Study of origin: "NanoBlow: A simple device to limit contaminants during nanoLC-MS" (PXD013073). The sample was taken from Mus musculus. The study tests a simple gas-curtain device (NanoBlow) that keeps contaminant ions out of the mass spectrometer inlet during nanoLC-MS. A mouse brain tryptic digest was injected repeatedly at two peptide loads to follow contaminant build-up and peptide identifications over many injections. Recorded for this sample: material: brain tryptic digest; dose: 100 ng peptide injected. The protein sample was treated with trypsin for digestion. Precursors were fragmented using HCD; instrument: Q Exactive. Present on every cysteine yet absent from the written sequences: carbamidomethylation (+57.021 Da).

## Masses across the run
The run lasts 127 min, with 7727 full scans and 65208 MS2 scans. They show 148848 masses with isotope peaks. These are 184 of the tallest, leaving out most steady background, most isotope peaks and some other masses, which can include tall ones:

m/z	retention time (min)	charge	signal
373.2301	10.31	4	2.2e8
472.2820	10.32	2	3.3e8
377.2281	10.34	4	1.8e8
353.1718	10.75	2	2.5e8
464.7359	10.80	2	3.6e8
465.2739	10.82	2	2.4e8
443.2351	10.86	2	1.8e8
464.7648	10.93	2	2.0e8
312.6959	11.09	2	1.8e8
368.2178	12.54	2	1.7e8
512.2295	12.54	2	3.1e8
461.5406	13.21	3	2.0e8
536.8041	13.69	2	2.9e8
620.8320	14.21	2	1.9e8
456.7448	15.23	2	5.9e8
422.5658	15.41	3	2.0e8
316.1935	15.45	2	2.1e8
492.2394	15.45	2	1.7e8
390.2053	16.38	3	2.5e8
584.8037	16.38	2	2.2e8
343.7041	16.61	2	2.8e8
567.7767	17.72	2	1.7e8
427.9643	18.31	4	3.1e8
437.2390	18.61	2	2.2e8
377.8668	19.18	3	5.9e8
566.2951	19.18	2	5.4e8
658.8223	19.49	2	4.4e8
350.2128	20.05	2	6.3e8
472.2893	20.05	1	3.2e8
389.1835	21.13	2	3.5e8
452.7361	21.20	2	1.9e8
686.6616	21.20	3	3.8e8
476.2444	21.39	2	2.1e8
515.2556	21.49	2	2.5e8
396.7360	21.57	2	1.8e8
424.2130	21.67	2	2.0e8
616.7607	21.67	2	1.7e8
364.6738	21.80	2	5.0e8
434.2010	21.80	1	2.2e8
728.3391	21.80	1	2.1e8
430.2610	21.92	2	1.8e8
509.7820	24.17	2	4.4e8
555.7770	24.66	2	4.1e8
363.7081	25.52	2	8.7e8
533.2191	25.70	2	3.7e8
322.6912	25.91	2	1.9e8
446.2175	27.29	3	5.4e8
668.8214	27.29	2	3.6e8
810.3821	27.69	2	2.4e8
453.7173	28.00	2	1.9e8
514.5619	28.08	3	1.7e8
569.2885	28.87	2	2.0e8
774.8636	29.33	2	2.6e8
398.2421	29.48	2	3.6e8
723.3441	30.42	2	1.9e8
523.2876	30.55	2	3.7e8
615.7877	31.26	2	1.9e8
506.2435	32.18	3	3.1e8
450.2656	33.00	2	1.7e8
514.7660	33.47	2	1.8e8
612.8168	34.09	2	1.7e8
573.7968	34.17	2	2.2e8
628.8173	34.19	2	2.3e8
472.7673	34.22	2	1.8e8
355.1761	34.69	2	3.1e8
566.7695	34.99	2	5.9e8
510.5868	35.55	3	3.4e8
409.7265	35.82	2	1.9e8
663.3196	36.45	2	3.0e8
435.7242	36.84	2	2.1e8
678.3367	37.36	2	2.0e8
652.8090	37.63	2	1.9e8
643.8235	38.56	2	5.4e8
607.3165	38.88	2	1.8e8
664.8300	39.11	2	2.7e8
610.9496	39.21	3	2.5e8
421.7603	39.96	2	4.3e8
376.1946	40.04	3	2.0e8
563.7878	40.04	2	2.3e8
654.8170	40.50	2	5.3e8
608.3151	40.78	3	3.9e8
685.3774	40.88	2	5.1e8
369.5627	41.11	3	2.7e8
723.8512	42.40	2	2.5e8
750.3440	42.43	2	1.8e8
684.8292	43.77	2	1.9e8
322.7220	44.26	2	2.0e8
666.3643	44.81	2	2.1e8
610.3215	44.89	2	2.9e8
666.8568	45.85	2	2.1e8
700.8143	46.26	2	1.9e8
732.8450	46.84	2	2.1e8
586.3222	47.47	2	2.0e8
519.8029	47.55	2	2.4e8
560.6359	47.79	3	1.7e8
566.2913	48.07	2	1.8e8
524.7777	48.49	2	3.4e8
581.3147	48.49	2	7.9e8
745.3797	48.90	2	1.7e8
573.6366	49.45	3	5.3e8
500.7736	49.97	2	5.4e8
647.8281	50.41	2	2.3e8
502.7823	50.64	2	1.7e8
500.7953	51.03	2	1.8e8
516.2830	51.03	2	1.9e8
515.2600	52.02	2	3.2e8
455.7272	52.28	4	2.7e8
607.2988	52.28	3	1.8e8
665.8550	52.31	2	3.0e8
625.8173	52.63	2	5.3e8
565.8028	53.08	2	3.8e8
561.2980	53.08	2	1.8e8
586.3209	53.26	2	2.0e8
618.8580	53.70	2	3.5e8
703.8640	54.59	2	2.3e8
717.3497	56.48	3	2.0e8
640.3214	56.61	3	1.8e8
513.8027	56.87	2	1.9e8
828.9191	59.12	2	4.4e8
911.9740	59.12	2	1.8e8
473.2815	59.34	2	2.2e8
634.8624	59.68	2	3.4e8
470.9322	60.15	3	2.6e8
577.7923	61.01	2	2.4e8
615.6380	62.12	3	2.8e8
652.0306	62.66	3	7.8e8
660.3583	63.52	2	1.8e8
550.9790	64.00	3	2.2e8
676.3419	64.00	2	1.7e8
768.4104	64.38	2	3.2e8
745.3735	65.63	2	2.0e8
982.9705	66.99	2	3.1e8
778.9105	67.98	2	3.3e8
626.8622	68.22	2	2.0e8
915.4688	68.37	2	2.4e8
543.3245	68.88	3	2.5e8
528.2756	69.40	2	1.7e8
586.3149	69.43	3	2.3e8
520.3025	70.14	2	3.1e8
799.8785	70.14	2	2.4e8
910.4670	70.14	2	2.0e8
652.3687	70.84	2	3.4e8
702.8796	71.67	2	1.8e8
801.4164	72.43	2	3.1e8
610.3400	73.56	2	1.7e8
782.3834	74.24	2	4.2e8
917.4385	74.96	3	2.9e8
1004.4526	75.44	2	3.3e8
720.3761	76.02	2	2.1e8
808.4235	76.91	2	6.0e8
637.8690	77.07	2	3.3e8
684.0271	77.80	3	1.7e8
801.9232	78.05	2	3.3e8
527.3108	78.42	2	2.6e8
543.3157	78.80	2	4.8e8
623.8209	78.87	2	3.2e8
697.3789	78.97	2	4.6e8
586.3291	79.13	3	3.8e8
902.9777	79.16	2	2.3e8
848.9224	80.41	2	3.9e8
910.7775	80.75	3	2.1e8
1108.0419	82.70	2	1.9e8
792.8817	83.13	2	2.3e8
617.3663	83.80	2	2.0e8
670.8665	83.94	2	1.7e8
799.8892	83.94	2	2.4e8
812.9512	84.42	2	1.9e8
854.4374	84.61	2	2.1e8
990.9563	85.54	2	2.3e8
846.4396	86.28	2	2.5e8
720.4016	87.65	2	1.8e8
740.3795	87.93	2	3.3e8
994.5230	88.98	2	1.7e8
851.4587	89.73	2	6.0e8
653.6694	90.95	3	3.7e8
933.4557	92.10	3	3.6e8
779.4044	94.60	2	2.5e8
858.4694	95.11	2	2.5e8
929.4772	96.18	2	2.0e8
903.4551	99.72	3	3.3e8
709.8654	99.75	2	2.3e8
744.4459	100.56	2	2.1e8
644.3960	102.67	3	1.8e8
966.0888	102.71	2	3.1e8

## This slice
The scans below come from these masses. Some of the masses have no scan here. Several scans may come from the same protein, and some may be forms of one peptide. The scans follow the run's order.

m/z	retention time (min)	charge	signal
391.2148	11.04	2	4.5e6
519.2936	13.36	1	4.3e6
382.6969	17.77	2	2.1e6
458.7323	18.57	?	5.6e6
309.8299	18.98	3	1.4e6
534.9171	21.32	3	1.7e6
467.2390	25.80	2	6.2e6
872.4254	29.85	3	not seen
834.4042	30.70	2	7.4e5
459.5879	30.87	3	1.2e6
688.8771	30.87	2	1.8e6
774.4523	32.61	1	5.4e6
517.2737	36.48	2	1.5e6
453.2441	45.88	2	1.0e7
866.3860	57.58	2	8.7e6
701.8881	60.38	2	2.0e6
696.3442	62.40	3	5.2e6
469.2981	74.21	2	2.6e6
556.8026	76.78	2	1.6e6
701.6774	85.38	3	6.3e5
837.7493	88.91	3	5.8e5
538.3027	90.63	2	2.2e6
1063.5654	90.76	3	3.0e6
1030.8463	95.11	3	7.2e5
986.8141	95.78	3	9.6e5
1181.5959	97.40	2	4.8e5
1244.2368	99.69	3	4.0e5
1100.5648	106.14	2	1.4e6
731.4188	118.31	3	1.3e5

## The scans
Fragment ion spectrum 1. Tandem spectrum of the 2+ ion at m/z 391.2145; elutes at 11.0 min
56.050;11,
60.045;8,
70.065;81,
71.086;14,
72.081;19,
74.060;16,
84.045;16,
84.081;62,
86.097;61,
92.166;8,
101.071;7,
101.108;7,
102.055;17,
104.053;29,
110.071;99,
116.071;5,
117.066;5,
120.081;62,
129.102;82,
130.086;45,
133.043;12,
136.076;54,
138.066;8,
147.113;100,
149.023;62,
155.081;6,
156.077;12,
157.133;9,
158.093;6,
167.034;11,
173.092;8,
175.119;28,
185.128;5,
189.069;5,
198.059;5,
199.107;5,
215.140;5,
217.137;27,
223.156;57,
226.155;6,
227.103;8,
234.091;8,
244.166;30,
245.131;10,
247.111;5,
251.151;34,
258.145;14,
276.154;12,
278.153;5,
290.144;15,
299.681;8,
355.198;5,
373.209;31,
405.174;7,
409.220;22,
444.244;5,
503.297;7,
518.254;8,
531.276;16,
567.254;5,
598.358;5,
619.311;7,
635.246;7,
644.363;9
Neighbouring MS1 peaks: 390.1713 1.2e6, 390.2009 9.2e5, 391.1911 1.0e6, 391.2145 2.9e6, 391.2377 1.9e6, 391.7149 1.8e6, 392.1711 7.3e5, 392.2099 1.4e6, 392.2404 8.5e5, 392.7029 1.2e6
Fragment assignments:
- y1, 147.113
- immonium H, 110.071
- y1-H2O, 129.102
- immonium P, 70.065
- immonium K-NH3, 84.081
- immonium L/I, 86.097
- a2, 223.156
- y1-NH3, 130.086
- b2, 251.151
- y3, 373.209
- b4, 409.220
- immonium E, 102.055
- immonium E-H2O, 84.045
- y5, 531.276
- y2-H2O, 258.145
- y2, 276.154
- y6, 644.363
- immonium S, 60.045
- internal PE, 227.103
- immonium K, 101.108
- internal PE-CO, 199.107
- y4, 444.244
- y3-H2O, 355.198
What it could be:
  HISAPEK: 99%

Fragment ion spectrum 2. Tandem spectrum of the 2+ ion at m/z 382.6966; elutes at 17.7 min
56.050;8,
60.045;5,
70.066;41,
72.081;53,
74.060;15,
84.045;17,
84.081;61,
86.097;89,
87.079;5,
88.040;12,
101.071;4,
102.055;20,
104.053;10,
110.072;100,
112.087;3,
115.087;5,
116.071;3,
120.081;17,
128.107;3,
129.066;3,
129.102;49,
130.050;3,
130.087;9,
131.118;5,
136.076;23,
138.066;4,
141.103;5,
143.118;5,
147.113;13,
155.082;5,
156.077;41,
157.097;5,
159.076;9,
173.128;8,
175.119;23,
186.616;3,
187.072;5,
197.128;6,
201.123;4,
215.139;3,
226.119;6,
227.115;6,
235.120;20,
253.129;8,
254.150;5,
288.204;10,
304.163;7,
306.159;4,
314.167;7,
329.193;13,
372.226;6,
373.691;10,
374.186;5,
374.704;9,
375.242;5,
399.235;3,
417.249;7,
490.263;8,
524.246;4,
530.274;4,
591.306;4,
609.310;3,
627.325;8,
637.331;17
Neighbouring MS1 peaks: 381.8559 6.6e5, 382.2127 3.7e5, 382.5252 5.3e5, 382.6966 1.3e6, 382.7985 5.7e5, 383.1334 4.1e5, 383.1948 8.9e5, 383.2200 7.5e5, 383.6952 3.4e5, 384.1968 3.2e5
Fragment assignments:
- immonium H, 110.072
- immonium V, 72.081
- immonium P, 70.066
- y1, 156.077
- b2, 235.120
- immonium F, 120.081
- precursor-H2O²⁺, 373.691
- y6, 627.325
- y6²⁺, 314.167
- y2, 227.115
- y3, 374.186
- internal PGV, 254.150
- y1-H2O, 138.066
- y5, 530.274
- b6-H2O, 591.306
- b6, 609.310
What it could be:
  HPGVFAH: 40%

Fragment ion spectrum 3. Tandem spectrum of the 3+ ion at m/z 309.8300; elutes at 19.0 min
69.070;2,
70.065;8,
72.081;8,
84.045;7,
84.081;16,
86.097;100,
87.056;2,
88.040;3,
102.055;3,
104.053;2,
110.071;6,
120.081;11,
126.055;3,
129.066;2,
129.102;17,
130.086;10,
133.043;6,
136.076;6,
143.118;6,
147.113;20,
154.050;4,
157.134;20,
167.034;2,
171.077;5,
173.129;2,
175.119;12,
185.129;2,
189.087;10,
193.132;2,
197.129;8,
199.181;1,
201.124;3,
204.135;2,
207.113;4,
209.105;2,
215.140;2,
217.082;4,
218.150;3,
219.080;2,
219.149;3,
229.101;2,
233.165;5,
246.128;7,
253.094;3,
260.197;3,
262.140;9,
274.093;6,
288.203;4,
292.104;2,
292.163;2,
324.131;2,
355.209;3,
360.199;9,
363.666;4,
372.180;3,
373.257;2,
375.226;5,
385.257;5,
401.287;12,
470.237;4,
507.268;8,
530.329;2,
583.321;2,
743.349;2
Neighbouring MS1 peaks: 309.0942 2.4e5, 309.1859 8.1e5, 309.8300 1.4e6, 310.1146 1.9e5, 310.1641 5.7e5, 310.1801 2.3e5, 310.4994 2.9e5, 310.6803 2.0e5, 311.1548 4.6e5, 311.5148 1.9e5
Fragment assignments:
- immonium L/I, 86.097
- a2, 157.134
- y1, 147.113
- y1-H2O, 129.102
- immonium K-NH3, 84.081
- y1-NH3, 130.086
- immonium C(cam), 133.043
- immonium H, 110.071
- y6-NH3²⁺, 363.666
- y4, 470.237
- internal DH, 253.094
- y2, 218.150
- y3, 355.209
- immonium D, 88.040
- y2-NH3, 201.124
- y6²⁺, 372.180
- internal HA, 209.105
- y5, 583.321
- y5²⁺, 292.163
- internal DHA, 324.131
- b2, 185.129
- y6, 743.349
What it could be:
  AICLDHAK: 99%

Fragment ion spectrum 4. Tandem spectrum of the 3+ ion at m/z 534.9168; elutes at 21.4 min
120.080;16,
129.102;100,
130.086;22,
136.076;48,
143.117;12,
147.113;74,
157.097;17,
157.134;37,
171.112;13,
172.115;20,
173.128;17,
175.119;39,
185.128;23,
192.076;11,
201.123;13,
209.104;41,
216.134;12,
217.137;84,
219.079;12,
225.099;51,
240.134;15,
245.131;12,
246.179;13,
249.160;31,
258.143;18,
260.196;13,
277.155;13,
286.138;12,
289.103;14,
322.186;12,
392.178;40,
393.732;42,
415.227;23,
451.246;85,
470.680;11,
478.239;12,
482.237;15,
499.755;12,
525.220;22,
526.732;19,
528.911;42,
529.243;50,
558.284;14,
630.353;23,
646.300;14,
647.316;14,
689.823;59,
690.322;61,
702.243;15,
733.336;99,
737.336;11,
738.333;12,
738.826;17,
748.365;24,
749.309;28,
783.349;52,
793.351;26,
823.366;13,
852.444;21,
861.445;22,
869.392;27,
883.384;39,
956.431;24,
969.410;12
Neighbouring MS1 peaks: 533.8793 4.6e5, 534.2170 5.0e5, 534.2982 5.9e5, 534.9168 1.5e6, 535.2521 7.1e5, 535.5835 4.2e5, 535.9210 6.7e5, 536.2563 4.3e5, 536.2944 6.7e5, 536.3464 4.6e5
Fragment assignments:
- y14²⁺, 733.336
- y8²⁺, 451.246
- y13²⁺ iso1, 690.322
- y13²⁺, 689.823
- b2, 225.099
- precursor-NH3³⁺, 529.243
- precursor-H2O³⁺, 528.911
- y7²⁺, 393.732
- y1, 175.119
- y6, 630.353
- b7, 702.243
- y12²⁺, 646.300
- y9-H2O²⁺, 499.755
What it could be:
  HSSGSMDDRPSISAR: 99%

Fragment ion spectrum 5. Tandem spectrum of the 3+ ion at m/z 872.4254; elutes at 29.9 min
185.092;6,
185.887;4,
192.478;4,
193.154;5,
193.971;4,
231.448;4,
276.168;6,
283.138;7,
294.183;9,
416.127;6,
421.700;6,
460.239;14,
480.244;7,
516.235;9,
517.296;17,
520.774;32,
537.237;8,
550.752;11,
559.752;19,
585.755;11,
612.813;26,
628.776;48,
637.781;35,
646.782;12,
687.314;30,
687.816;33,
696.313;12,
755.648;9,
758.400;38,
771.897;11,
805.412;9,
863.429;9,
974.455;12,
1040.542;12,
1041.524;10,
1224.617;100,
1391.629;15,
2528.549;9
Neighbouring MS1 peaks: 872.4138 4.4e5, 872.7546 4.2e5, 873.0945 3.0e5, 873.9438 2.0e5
Fragment assignments:
- y13, 1224.617
- y8, 758.400
- b15-H2O²⁺, 637.781
- b16-H2O²⁺ iso1, 687.816
- y11²⁺, 520.774
- b16-H2O²⁺, 687.314
- y13²⁺, 612.813
- b13²⁺, 559.752
- y5, 517.296
- b16, 1391.629
- b15²⁺, 646.782
- y11, 1040.542
- b16²⁺, 696.313
- b13-H2O²⁺, 550.752
- b12²⁺, 516.235
- internal PGQ, 283.138
- internal PS, 185.092
What it could be:
  GAHAHSGPTSAGSSSVPSPGQPGSPSVSK: 90%

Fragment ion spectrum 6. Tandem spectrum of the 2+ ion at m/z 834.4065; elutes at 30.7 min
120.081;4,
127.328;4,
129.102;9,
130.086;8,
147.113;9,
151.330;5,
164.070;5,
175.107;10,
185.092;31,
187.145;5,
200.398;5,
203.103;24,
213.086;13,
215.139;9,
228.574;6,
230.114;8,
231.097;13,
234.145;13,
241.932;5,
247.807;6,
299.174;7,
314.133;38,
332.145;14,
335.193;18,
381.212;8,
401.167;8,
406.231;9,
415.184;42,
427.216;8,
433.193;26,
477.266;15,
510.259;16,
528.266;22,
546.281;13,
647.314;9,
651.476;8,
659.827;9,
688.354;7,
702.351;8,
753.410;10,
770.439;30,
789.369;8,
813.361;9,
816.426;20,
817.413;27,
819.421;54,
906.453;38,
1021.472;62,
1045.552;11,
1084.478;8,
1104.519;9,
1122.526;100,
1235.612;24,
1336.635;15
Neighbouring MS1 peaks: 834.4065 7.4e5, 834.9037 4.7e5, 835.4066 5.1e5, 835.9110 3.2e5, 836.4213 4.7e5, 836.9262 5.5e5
Fragment assignments:
- y12, 1122.526
- y11, 1021.472
- y9, 819.421
- b4-H2O, 415.184
- b3-H2O, 314.133
- y10, 906.453
- b2-H2O, 185.092
- b4, 433.193
- b2, 203.103
- y13, 1235.612
- b5-H2O, 528.266
- y3, 335.193
- y5, 477.266
- b3, 332.145
- b5, 546.281
- y2, 234.145
- internal TE, 231.097
- internal TE-H2O, 213.086
- a2, 175.107
- y4, 406.231
- y1, 147.113
- internal TL, 215.139
- y1-H2O, 129.102
- y12-H2O, 1104.519
- y14-H2O²⁺, 659.827
- internal TDSP, 401.167
- internal SAA, 230.114
- y1-NH3, 130.086
- internal TL-CO, 187.145
What it could be:
  TTETLTDSPSSAAATSK: 99%

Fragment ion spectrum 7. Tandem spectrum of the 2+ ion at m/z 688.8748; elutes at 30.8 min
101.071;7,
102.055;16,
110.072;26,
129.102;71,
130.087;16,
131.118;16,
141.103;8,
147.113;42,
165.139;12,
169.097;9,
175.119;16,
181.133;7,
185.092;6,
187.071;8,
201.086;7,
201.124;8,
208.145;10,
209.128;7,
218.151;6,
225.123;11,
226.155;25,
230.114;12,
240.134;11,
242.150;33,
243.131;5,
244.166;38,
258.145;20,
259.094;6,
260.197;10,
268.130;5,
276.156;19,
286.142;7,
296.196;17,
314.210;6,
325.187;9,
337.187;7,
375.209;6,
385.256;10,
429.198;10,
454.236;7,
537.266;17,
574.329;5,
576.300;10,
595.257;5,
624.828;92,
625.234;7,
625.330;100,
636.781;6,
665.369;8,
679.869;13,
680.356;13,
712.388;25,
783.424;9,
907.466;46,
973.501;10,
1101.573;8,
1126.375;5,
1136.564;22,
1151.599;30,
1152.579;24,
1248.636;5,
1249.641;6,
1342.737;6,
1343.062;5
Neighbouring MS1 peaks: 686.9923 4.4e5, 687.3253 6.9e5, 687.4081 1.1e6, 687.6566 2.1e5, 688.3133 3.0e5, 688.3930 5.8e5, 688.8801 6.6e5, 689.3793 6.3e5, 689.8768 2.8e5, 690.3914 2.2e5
Fragment assignments:
- y12²⁺ iso1, 625.330
- y12²⁺, 624.828
- y1-H2O, 129.102
- y1, 147.113
- y11, 1151.599
- y6, 712.388
- b2, 226.155
- y2-H2O, 258.145
- y2, 276.156
- internal PPAAEA, 537.266
- y1-NH3, 130.087
- immonium E, 102.055
- precursor-H2O²⁺, 679.869
- precursor-NH3²⁺, 680.356
- internal PAA, 240.134
- b2-H2O, 208.145
- y11²⁺, 576.300
- y7, 783.424
- b7, 665.369
- b2-NH3, 209.128
- internal PPAA, 337.187
- y12 iso1, 1249.641
- y12, 1248.636
What it could be:
  KPPAAEAPPLEEK: 99%

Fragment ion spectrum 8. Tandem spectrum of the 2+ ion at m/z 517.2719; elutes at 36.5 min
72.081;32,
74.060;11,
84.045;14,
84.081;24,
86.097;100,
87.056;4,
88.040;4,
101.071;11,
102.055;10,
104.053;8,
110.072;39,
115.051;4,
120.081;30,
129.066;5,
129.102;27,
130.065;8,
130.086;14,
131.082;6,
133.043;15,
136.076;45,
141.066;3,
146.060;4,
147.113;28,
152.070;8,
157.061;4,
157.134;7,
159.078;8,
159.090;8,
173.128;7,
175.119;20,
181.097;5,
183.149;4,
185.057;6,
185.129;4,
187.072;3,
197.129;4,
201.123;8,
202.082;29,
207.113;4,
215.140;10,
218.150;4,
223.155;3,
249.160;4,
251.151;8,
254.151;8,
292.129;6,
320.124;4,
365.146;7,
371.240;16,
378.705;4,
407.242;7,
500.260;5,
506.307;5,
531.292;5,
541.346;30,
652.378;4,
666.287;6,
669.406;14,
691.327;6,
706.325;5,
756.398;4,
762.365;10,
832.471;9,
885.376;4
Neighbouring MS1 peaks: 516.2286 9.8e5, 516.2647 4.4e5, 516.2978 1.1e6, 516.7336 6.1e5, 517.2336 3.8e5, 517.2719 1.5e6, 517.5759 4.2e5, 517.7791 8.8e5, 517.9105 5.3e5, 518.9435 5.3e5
Fragment assignments:
- immonium L/I, 86.097
- immonium Y, 136.076
- immonium V, 72.081
- y5, 541.346
- b2, 202.082
- y1, 175.119
- y3, 371.240
- immonium Q-NH3, 84.045
- y6, 669.406
- immonium Q, 101.071
- y7, 832.471
- b3, 365.146
- internal YQ, 292.129
- b2-NH3, 185.057
- internal PV, 197.129
- y6-NH3, 652.378
- immonium N, 87.056
What it could be:
  SNYQGLPVR: 90%

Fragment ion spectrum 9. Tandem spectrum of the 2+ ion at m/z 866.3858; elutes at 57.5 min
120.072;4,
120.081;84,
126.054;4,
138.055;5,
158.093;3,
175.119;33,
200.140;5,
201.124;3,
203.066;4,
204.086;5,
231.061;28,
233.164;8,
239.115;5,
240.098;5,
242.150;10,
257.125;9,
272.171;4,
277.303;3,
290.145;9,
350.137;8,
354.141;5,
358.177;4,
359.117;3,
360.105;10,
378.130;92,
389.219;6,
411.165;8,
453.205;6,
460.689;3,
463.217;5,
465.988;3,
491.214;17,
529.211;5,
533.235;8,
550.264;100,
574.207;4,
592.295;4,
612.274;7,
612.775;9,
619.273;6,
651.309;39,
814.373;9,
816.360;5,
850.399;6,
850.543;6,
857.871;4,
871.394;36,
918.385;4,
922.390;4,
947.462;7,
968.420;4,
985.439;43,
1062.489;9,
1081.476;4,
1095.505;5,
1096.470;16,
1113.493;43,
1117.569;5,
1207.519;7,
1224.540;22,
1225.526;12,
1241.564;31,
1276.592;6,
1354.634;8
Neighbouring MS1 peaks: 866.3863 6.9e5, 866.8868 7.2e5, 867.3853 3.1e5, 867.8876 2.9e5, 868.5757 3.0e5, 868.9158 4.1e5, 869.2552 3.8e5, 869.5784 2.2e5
Fragment assignments:
- y4, 550.264
- b3, 378.130
- immonium F, 120.081
- y8, 985.439
- y9, 1113.493
- y5, 651.309
- y7, 871.394
- y1, 175.119
- y10, 1241.564
- b2, 231.061
- y10-NH3, 1224.540
- b4, 491.214
- y9-NH3, 1096.470
- internal LQ, 242.150
- internal QQ, 257.125
- y6, 814.373
- y10-NH3²⁺, 612.775
- y2, 290.145
- y11, 1354.634
- a3, 350.137
- y4-NH3, 533.235
- y10-H2O²⁺, 612.274
- b5, 619.273
- internal FLQ, 389.219
- y3, 453.205
- a4, 463.217
- b8, 918.385
- y8-NH3, 968.420
- precursor-NH3²⁺, 857.871
- a2, 203.066
- y1-NH3, 158.093
What it could be:
  DDFLQQNGYTPYDR: 99%

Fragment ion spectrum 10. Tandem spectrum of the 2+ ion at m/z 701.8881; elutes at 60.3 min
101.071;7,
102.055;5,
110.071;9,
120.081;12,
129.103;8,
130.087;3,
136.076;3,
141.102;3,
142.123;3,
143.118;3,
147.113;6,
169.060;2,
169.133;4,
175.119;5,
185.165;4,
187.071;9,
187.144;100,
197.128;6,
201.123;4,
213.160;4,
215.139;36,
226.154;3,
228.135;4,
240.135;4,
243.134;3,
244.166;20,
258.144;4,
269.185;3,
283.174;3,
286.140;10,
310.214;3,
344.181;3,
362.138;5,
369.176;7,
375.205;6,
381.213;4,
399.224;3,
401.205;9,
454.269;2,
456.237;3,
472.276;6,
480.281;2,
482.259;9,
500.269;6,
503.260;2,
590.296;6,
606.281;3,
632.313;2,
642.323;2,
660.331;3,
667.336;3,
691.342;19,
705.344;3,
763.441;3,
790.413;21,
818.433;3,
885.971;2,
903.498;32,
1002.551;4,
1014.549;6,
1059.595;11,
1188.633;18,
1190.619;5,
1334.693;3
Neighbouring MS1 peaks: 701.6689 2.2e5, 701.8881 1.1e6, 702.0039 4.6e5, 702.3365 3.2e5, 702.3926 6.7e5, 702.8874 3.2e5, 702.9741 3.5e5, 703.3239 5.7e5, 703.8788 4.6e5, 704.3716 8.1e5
Fragment assignments:
- a2, 187.144
- b2, 215.139
- y8, 903.498
- y7, 790.413
- y2, 244.166
- y6, 691.342
- y11, 1188.633
- y10, 1059.595
- internal EGV, 286.140
- b4, 401.205
- internal EG, 187.071
- b5-H2O, 482.259
- y1-H2O, 129.103
- immonium Q, 101.071
- y5, 590.296
- y3, 375.205
- b5, 500.269
- y1, 147.113
- a5, 472.276
- b2-H2O, 197.128
- immonium E, 102.055
- internal VI, 213.160
- internal VI-CO, 185.165
- internal VT, 201.123
- b3, 344.181
- internal IEGV, 399.224
- y1-NH3, 130.087
- internal IE, 243.134
- y2-H2O, 226.154
- internal EG-H2O, 169.060
- y4, 503.260
What it could be:
  TIEGVIVTSQMPK: 99%

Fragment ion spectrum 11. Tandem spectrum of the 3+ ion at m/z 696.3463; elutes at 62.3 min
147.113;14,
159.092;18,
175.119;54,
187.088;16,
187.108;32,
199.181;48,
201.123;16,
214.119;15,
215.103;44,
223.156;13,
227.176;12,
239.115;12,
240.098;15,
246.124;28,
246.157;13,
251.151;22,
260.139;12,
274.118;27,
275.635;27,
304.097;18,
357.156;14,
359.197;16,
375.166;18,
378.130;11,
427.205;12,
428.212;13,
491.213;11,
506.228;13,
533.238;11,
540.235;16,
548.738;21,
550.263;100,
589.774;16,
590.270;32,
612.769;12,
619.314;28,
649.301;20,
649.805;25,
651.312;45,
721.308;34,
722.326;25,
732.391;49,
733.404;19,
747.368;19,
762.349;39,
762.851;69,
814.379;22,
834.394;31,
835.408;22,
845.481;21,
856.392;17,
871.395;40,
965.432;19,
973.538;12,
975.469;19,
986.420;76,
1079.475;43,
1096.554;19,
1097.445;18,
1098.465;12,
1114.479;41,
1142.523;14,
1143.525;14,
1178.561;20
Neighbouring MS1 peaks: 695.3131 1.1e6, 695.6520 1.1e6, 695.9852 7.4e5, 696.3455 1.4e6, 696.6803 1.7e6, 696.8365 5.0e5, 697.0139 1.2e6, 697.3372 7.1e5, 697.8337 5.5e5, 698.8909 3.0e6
Relative to scan 9, the neutral mass is about 355.26 Da heavier. The peaks in common include scan 9's y1, y4, y5, y6 and y7.
Fragment assignments:
- y4, 550.263
- y8, 986.420
- y1, 175.119
- b6, 732.391
- a2, 199.181
- y5, 651.312
- y9, 1114.479
- y7, 871.395
- y4²⁺, 275.635
- y6, 814.379
- b7, 845.481
- y9-H2O²⁺, 548.738
- y9-NH3, 1097.445
- internal KDDF, 506.228
- y10-H2O²⁺, 612.769
- b8, 973.538
- b2, 227.176
- internal DDF, 378.130
- y4-NH3, 533.238
- internal DDFL, 491.213
What it could be:
  LIKDDFLQQN(+0.98)GYTPYDR: 99%

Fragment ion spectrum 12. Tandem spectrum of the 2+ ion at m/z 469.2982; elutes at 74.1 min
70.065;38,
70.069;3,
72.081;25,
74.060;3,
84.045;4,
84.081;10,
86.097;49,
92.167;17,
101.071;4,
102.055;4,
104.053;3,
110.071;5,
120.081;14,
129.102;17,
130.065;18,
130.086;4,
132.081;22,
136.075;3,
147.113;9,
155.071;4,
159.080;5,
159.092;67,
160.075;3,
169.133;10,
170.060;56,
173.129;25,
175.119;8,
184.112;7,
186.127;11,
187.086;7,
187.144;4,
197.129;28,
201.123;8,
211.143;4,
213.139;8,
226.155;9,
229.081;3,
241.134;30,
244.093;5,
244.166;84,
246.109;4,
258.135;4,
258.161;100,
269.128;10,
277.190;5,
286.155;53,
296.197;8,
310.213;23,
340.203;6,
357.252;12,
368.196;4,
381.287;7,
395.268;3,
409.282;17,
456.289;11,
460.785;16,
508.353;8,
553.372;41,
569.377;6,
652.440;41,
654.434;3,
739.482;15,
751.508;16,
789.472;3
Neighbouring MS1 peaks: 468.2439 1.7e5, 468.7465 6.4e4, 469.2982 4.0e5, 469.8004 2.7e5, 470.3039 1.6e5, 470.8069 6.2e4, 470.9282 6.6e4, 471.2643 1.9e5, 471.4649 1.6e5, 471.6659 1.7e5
Fragment assignments:
- a2, 258.161
- y2, 244.166
- immonium W, 159.092
- b2, 286.155
- immonium L/I, 86.097
- y5, 553.372
- y6, 652.440
- immonium P, 70.065
- internal VP, 197.129
- immonium V, 72.081
- internal PVL, 310.213
- internal VPVL, 409.282
- y1-H2O, 129.102
- precursor-NH3²⁺, 460.785
- y7, 751.508
- y3, 357.252
- immonium K-NH3, 84.081
- internal VP-CO, 169.133
- y1, 147.113
- y2-H2O, 226.155
- internal VVP, 296.197
- y5²⁺, 277.190
- y1-NH3, 130.086
- internal LP, 211.143
- internal VVPV, 395.268
What it could be:
  WVVPVLPK: 99%

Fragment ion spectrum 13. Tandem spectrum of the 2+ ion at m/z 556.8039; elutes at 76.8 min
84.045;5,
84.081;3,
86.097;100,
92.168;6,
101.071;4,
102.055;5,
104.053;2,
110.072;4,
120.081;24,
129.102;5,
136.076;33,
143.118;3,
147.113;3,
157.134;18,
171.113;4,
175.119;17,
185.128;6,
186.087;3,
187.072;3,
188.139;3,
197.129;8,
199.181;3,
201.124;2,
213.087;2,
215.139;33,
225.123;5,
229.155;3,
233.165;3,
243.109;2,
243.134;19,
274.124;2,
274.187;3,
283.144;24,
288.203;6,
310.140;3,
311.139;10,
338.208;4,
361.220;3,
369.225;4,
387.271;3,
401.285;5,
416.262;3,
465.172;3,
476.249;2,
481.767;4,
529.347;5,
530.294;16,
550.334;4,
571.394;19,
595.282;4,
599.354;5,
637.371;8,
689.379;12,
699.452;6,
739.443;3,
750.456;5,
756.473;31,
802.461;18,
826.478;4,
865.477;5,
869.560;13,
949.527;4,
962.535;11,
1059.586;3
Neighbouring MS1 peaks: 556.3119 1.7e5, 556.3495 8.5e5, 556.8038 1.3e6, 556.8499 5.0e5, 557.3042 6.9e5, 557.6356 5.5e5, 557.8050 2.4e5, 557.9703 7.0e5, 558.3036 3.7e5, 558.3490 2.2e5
Fragment assignments:
- immonium L/I, 86.097
- immonium Y, 136.076
- a2, 283.144
- immonium F, 120.081
- y6, 802.461
- y1, 175.119
- y5, 689.379
- b2, 311.139
- y2, 288.203
- immonium Q-NH3, 84.045
- y4, 529.347
- y7, 949.527
- immonium Q, 101.071
- y3, 416.262
- internal LC, 274.124
What it could be:
  YFLCLQLR: 99%

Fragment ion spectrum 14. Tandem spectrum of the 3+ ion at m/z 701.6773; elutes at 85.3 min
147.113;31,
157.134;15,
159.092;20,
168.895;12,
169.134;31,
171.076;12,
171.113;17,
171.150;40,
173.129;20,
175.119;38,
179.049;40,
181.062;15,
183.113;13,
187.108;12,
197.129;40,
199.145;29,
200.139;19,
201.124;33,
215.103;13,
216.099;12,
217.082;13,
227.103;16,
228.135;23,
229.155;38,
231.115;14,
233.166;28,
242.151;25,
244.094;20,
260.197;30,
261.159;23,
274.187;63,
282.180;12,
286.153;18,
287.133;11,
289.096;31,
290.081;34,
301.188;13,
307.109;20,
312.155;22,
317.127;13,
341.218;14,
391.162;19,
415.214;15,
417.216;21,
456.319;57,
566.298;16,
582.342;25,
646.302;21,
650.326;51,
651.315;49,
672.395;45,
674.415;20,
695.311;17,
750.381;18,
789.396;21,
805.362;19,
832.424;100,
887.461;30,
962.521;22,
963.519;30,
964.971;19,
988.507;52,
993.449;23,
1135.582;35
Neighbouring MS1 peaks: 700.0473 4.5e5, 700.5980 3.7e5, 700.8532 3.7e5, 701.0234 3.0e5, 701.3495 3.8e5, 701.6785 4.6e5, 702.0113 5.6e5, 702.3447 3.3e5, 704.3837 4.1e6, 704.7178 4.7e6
Fragment assignments:
- y7, 832.424
- y4, 456.319
- y9, 988.507
- y6, 672.395
- a2, 171.150
- y10, 1135.582
- y1, 147.113
- y2, 260.197
- b2, 199.145
- internal FQD, 391.162
- internal GVC, 317.127
What it could be:
  VVDTFQDYFGVCSEPVIK: 99%

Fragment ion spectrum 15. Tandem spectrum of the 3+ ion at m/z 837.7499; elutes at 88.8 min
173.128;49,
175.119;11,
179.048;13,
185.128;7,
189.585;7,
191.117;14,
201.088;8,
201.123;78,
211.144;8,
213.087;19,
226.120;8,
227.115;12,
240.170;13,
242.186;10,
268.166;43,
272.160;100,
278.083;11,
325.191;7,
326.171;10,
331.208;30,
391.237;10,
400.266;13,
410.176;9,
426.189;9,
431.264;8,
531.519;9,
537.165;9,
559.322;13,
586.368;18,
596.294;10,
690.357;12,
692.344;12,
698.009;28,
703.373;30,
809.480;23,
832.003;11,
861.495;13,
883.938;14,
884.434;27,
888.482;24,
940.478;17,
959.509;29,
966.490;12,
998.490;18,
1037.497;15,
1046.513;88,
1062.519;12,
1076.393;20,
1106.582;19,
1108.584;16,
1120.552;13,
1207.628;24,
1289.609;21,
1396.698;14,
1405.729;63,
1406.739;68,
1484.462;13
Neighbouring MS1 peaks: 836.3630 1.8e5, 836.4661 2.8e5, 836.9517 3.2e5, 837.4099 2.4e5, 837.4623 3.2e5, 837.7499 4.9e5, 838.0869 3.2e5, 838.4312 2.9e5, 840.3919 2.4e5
Fragment assignments:
- b3, 272.160
- y19²⁺, 1046.513
- b2, 201.123
- y12, 1406.739
- a2, 173.128
- y16²⁺ iso1, 884.434
- y5, 586.368
- y17²⁺, 940.478
- y19-H2O²⁺, 1037.497
- y16²⁺, 883.938
- y3, 400.266
- y7, 861.495
- y1, 175.119
- internal PDL, 326.171
What it could be:
  SLAFPDLSEGSSTEDLFQSVKPR at M+1: 85%

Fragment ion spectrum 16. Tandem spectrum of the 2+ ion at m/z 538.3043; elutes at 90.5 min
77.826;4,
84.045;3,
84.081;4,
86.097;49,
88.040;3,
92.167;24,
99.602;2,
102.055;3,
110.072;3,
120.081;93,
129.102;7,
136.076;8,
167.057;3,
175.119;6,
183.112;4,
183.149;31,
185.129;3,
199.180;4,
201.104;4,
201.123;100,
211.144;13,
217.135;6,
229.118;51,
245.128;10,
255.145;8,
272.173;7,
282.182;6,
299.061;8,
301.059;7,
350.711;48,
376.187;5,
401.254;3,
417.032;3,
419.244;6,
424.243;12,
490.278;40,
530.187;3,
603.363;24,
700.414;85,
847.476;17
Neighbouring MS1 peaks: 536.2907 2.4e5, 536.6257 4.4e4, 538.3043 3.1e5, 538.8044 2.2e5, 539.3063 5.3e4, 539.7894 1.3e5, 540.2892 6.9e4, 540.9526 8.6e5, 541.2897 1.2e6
Fragment assignments:
- a2, 201.123
- immonium F, 120.081
- y6, 700.414
- b2, 229.118
- immonium L/I, 86.097
- y6²⁺, 350.711
- y4, 490.278
- internal PI-CO, 183.149
- y5, 603.363
- y7, 847.476
- internal PI, 211.144
- y7²⁺, 424.243
- internal FP, 245.128
- y2-NH3, 255.145
- y2, 272.173
- y1, 175.119
- internal FP-CO, 217.135
- internal PIA, 282.182
- y3, 419.244
- b3, 376.187
- internal IA, 185.129
- a1, 88.040
What it could be:
  DIFPIAFPR: 99%

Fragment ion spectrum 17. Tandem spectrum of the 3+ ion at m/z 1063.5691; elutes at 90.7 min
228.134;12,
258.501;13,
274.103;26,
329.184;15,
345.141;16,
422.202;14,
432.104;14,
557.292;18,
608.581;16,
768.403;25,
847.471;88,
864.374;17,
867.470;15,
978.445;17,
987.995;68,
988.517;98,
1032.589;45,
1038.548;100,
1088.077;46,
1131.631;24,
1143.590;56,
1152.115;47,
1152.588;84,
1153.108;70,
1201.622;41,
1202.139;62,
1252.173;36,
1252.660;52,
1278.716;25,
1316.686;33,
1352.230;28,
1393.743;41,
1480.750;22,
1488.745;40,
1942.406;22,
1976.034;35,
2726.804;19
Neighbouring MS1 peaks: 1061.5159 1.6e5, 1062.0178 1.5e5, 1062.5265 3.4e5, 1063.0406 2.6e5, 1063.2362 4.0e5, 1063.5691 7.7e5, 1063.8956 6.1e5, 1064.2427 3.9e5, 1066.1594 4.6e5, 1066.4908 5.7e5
Fragment assignments:
- y18²⁺, 1038.548
- y7, 847.471
- y20²⁺, 1152.588
- y21²⁺, 1202.139
- y20-H2O²⁺, 1143.590
- y22²⁺, 1252.660
- y19²⁺, 1088.077
- y9, 1032.589
- y12, 1393.743
- y27²⁺, 1488.745
- y23²⁺, 1316.686
- y24²⁺, 1352.230
- internal SGE, 274.103
- b8-H2O, 768.403
- y11, 1278.716
- y10, 1131.631
- b6, 557.292
- internal SGEA, 345.141
- b9-H2O, 867.470
- internal QTV, 329.184
- internal NL, 228.134
What it could be:
  IVSGEAQTVQ(+0.98)VTPENLQDFVGKPVFTVER: 35%
  IVSGEAQTVQVTPEN(+0.98)LQDFVGKPVFTVER: 30%
  IVSGEAQTVQVTPENLQ(+0.98)DFVGKPVFTVER: 10%
  IVSGEAQTVQVTPENLQDFVGKPVFTVER at M+1: 5%

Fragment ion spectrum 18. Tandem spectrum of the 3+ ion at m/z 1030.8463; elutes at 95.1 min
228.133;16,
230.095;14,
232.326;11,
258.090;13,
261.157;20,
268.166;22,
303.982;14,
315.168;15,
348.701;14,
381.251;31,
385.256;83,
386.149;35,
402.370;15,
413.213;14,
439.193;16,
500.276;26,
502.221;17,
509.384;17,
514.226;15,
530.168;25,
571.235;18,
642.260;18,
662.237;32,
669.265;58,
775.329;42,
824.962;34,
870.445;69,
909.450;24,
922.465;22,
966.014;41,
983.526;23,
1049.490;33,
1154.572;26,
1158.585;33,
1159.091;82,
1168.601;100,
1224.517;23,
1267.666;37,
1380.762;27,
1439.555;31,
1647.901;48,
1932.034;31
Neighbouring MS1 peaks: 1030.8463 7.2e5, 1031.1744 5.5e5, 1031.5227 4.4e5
Fragment assignments:
- y10, 1168.601
- y3, 385.256
- y21²⁺ iso1, 1159.091
- y7, 870.445
- internal PCQPGE, 669.265
- y15, 1647.901
- b7, 775.329
- y18²⁺, 966.014
- y11, 1267.666
- internal PCQ, 386.149
- y21²⁺, 1158.585
- b6, 662.237
- internal PGLL, 381.251
- y12, 1380.762
- y4, 500.276
- y8, 983.526
- internal PGL, 268.166
- b5, 502.221
- internal IN, 228.133
- internal GQIN, 413.213
- internal PC-CO, 230.095
- internal PC, 258.090
What it could be:
  DSEGLCIPCQPGEPGLLVGQINQQDPLR: 90%

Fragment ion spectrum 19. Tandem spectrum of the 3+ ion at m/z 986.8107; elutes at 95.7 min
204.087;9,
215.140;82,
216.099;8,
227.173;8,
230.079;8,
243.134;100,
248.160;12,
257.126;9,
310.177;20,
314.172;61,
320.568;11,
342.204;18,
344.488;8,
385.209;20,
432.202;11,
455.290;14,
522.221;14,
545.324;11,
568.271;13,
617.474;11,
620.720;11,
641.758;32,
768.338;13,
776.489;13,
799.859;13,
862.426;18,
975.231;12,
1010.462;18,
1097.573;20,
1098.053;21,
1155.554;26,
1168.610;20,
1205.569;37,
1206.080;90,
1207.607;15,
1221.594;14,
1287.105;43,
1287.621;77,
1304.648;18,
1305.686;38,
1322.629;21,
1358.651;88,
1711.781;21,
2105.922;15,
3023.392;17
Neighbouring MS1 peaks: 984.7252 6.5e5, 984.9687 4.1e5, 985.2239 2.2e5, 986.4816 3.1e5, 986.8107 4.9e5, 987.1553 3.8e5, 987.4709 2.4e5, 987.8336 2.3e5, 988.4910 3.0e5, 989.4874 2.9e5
Fragment assignments:
- b2, 243.134
- y20²⁺, 1206.080
- y23²⁺, 1358.651
- a2, 215.140
- y21²⁺, 1287.621
- b3, 314.172
- y19²⁺, 1155.554
- y18²⁺, 1098.053
- y14, 1711.781
- y2, 310.177
- b4, 385.209
- y8, 1010.462
- y4, 568.271
- y13²⁺, 799.859
- y6, 768.338
What it could be:
  LEAAYTDLQ(+0.98)QILESEKDLEEAEEYK: 50%
  LEAAYTDLQQ(+0.98)ILESEKDLEEAEEYK: 40%
The doubt is over which residue is modified.

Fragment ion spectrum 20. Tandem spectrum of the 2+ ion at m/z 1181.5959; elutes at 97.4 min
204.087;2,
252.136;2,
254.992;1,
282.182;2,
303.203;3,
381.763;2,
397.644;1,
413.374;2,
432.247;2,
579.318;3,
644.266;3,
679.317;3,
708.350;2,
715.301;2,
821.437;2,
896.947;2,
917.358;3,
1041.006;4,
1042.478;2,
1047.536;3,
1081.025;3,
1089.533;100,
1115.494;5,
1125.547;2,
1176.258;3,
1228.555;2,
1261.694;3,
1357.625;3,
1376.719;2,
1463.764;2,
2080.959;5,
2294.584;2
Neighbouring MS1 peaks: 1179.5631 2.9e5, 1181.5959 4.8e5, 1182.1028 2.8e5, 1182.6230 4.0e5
Fragment assignments:
- y20²⁺, 1089.533
- y19²⁺, 1041.006
- internal PPGNYD, 644.266
- y20-NH3²⁺, 1081.025
- y5, 579.318
- y3, 303.203
- y11, 1261.694
- y12, 1376.719
- y7, 821.437
- y13, 1463.764
- y4, 432.247
- y6, 708.350
- b3, 282.182
- internal PPG, 252.136
What it could be:
  IAPPGNYDASDVVLELEFEGVK: 90%

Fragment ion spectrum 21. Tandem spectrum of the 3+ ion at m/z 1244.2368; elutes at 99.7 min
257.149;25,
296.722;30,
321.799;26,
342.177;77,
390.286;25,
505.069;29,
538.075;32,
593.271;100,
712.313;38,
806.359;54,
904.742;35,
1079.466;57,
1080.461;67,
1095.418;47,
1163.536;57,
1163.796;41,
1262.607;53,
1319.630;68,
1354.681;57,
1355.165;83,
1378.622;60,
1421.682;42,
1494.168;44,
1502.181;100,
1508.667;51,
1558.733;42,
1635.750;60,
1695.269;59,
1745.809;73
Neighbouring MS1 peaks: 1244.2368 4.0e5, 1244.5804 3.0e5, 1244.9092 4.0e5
Fragment assignments:
- b3, 342.177
- y21²⁺, 1319.630
- y8 iso1, 1080.461
- y12, 1635.750
- y10, 1378.622
- y27²⁺, 1695.269
- y8, 1079.466
- y18²⁺, 1163.536
- y6, 806.359
- y20²⁺, 1262.607
- y23²⁺, 1421.682
- b6-NH3, 712.313
What it could be:
  NQVCNLCGFNPTPHLTEIQEWLCLNCQTQR: 90%

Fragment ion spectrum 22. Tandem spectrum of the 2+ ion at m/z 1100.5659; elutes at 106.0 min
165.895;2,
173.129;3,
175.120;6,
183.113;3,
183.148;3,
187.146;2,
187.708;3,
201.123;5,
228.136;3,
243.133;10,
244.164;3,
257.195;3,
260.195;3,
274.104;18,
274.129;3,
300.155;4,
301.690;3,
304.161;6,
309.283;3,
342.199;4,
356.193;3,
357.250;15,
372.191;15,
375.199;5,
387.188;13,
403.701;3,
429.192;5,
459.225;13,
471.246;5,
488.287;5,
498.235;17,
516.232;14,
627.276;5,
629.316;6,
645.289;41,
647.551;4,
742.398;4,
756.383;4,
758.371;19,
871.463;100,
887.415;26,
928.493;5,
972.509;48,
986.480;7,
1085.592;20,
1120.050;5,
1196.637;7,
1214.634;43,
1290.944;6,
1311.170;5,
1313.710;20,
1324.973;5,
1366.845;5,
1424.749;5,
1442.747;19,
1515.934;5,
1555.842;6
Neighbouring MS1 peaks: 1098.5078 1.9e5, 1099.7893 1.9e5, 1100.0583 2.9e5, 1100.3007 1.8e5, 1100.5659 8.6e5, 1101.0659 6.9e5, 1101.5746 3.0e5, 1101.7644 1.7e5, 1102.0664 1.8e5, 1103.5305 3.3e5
Fragment assignments:
- y8, 871.463
- y9, 972.509
- y11, 1214.634
- b6, 645.289
- b8, 887.415
- y12, 1313.710
- y10, 1085.592
- b7, 758.371
- y13, 1442.747
- internal SGE, 274.104
- b5-H2O, 498.235
- b3, 372.191
- b4, 459.225
- internal LSGE, 387.188
- internal EL, 243.133
- b9, 986.480
- y11-H2O, 1196.637
- y14, 1555.842
- y2, 304.161
- y1, 175.120
- y6-NH3, 629.316
- y13-H2O, 1424.749
- y4, 488.287
- b6-H2O, 627.276
- internal LS, 201.123
- internal ELEV, 471.246
- y3, 375.199
- internal GEL, 300.155
- internal LS-H2O, 183.113
- internal LS-CO, 173.129
What it could be:
  (-17.03)-QFLSGELEVELTPQGTLAER: 99%

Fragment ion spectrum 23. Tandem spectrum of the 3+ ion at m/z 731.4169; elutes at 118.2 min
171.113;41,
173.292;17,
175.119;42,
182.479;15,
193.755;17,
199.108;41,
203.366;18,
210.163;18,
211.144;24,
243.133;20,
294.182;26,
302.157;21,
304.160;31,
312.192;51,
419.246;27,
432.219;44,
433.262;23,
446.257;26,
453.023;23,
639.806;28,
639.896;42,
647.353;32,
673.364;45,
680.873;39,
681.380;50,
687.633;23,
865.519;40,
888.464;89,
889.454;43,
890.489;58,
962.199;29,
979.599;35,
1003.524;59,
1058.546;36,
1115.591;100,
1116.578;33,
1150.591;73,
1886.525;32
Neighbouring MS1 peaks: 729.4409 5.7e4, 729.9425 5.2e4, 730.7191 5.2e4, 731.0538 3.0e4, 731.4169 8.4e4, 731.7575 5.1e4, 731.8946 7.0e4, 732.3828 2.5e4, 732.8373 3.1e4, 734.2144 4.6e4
Fragment assignments:
- y10, 1115.591
- y7, 888.464
- b7, 681.380
- y5, 673.364
- y3, 432.219
- y1, 175.119
- b9, 865.519
- y9, 1058.546
- y2, 304.160
- b2, 211.144
What it could be:
  LPQLSAAIALVGGISQQLQER: 99%

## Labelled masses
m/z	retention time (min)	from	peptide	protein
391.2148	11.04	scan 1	HISAPEK	Pclo
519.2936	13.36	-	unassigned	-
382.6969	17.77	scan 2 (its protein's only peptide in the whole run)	HPGVFAH (only a guess)	Kcnc1, if the peptide is right (rests on one peptide)
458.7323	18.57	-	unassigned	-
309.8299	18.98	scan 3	AICLDHAK	Usp9x
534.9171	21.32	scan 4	HSSGSMDDRPSISAR	Sgsm1
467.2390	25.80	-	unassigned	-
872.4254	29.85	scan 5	GAHAHSGPTSAGSSSVPSPGQPGSPSVSK	Pclo
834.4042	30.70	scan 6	TTETLTDSPSSAAATSK	Pclo
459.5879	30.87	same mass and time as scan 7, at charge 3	KPPAAEAPPLEEK	Pclo
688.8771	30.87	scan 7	KPPAAEAPPLEEK	Pclo
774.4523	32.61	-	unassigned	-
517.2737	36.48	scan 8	SNYQGLPVR	Srpk2
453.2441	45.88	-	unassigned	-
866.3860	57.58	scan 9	DDFLQQNGYTPYDR	Atp6v1a
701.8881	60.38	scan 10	TIEGVIVTSQMPK	Ap3m2
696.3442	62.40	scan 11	LIKDDFLQQN(+0.98)GYTPYDR	Atp6v1a
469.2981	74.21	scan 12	WVVPVLPK	Usp9x (or a close relative)
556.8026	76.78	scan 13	YFLCLQLR	Epb41l2
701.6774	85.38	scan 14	VVDTFQDYFGVCSEPVIK	Ap3m2
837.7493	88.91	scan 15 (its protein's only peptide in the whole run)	SLAFPDLSEGSSTEDLFQSVKPR at M+1	Washc2 (rests on one peptide)
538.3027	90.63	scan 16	DIFPIAFPR	Lonp1
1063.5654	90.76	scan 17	IVSGEAQTVQ(+0.98)VTPENLQDFVGKPVFTVER (modification uncertain)	Lonp1
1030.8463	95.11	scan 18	DSEGLCIPCQPGEPGLLVGQINQQDPLR	Slc27a1
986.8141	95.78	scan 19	LEAAYTDLQ(+0.98)QILESEKDLEEAEEYK (site uncertain)	Tbca
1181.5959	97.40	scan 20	IAPPGNYDASDVVLELEFEGVK	Atp6v1a
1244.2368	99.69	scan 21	NQVCNLCGFNPTPHLTEIQEWLCLNCQTQR	Pclo
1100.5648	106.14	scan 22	(-17.03)-QFLSGELEVELTPQGTLAER	Oxct1
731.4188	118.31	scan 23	LPQLSAAIALVGGISQQLQER	Trim3

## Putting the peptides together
- Scans 1, 5, 6, 7 and 21: 5 peptides of Protein piccolo (Pclo, Q9QYX7). These scans cover residues 702-718, 1022-1051, 1163-1175, 3481-3487 and 4575-4603 of its 5068 residues.
- Scans 3 and 12: 2 peptides of Ubiquitin carboxyl-terminal hydrolase 9X (Usp9x, P70398). These scans cover residues 84-91 and 1059-1066 of its 2559 residues. 1 of the peptides could also come from a close relative.
- Scans 9, 11 and 20: 3 peptides of V-type proton ATPase catalytic subunit A (Atp6v1a, P50516). These scans cover residues 179-200 and 514-530 of its 617 residues.
- Scans 10 and 14: 2 peptides of AP-3 complex subunit mu-2 (Ap3m2, Q8R2R9). These scans cover residues 86-103 and 304-316 of its 418 residues.
- Scans 16 and 17: 2 peptides of Lon protease homolog, mitochondrial (Lonp1, Q8CGK3). These scans cover residues 716-744 and 930-938 of its 949 residues.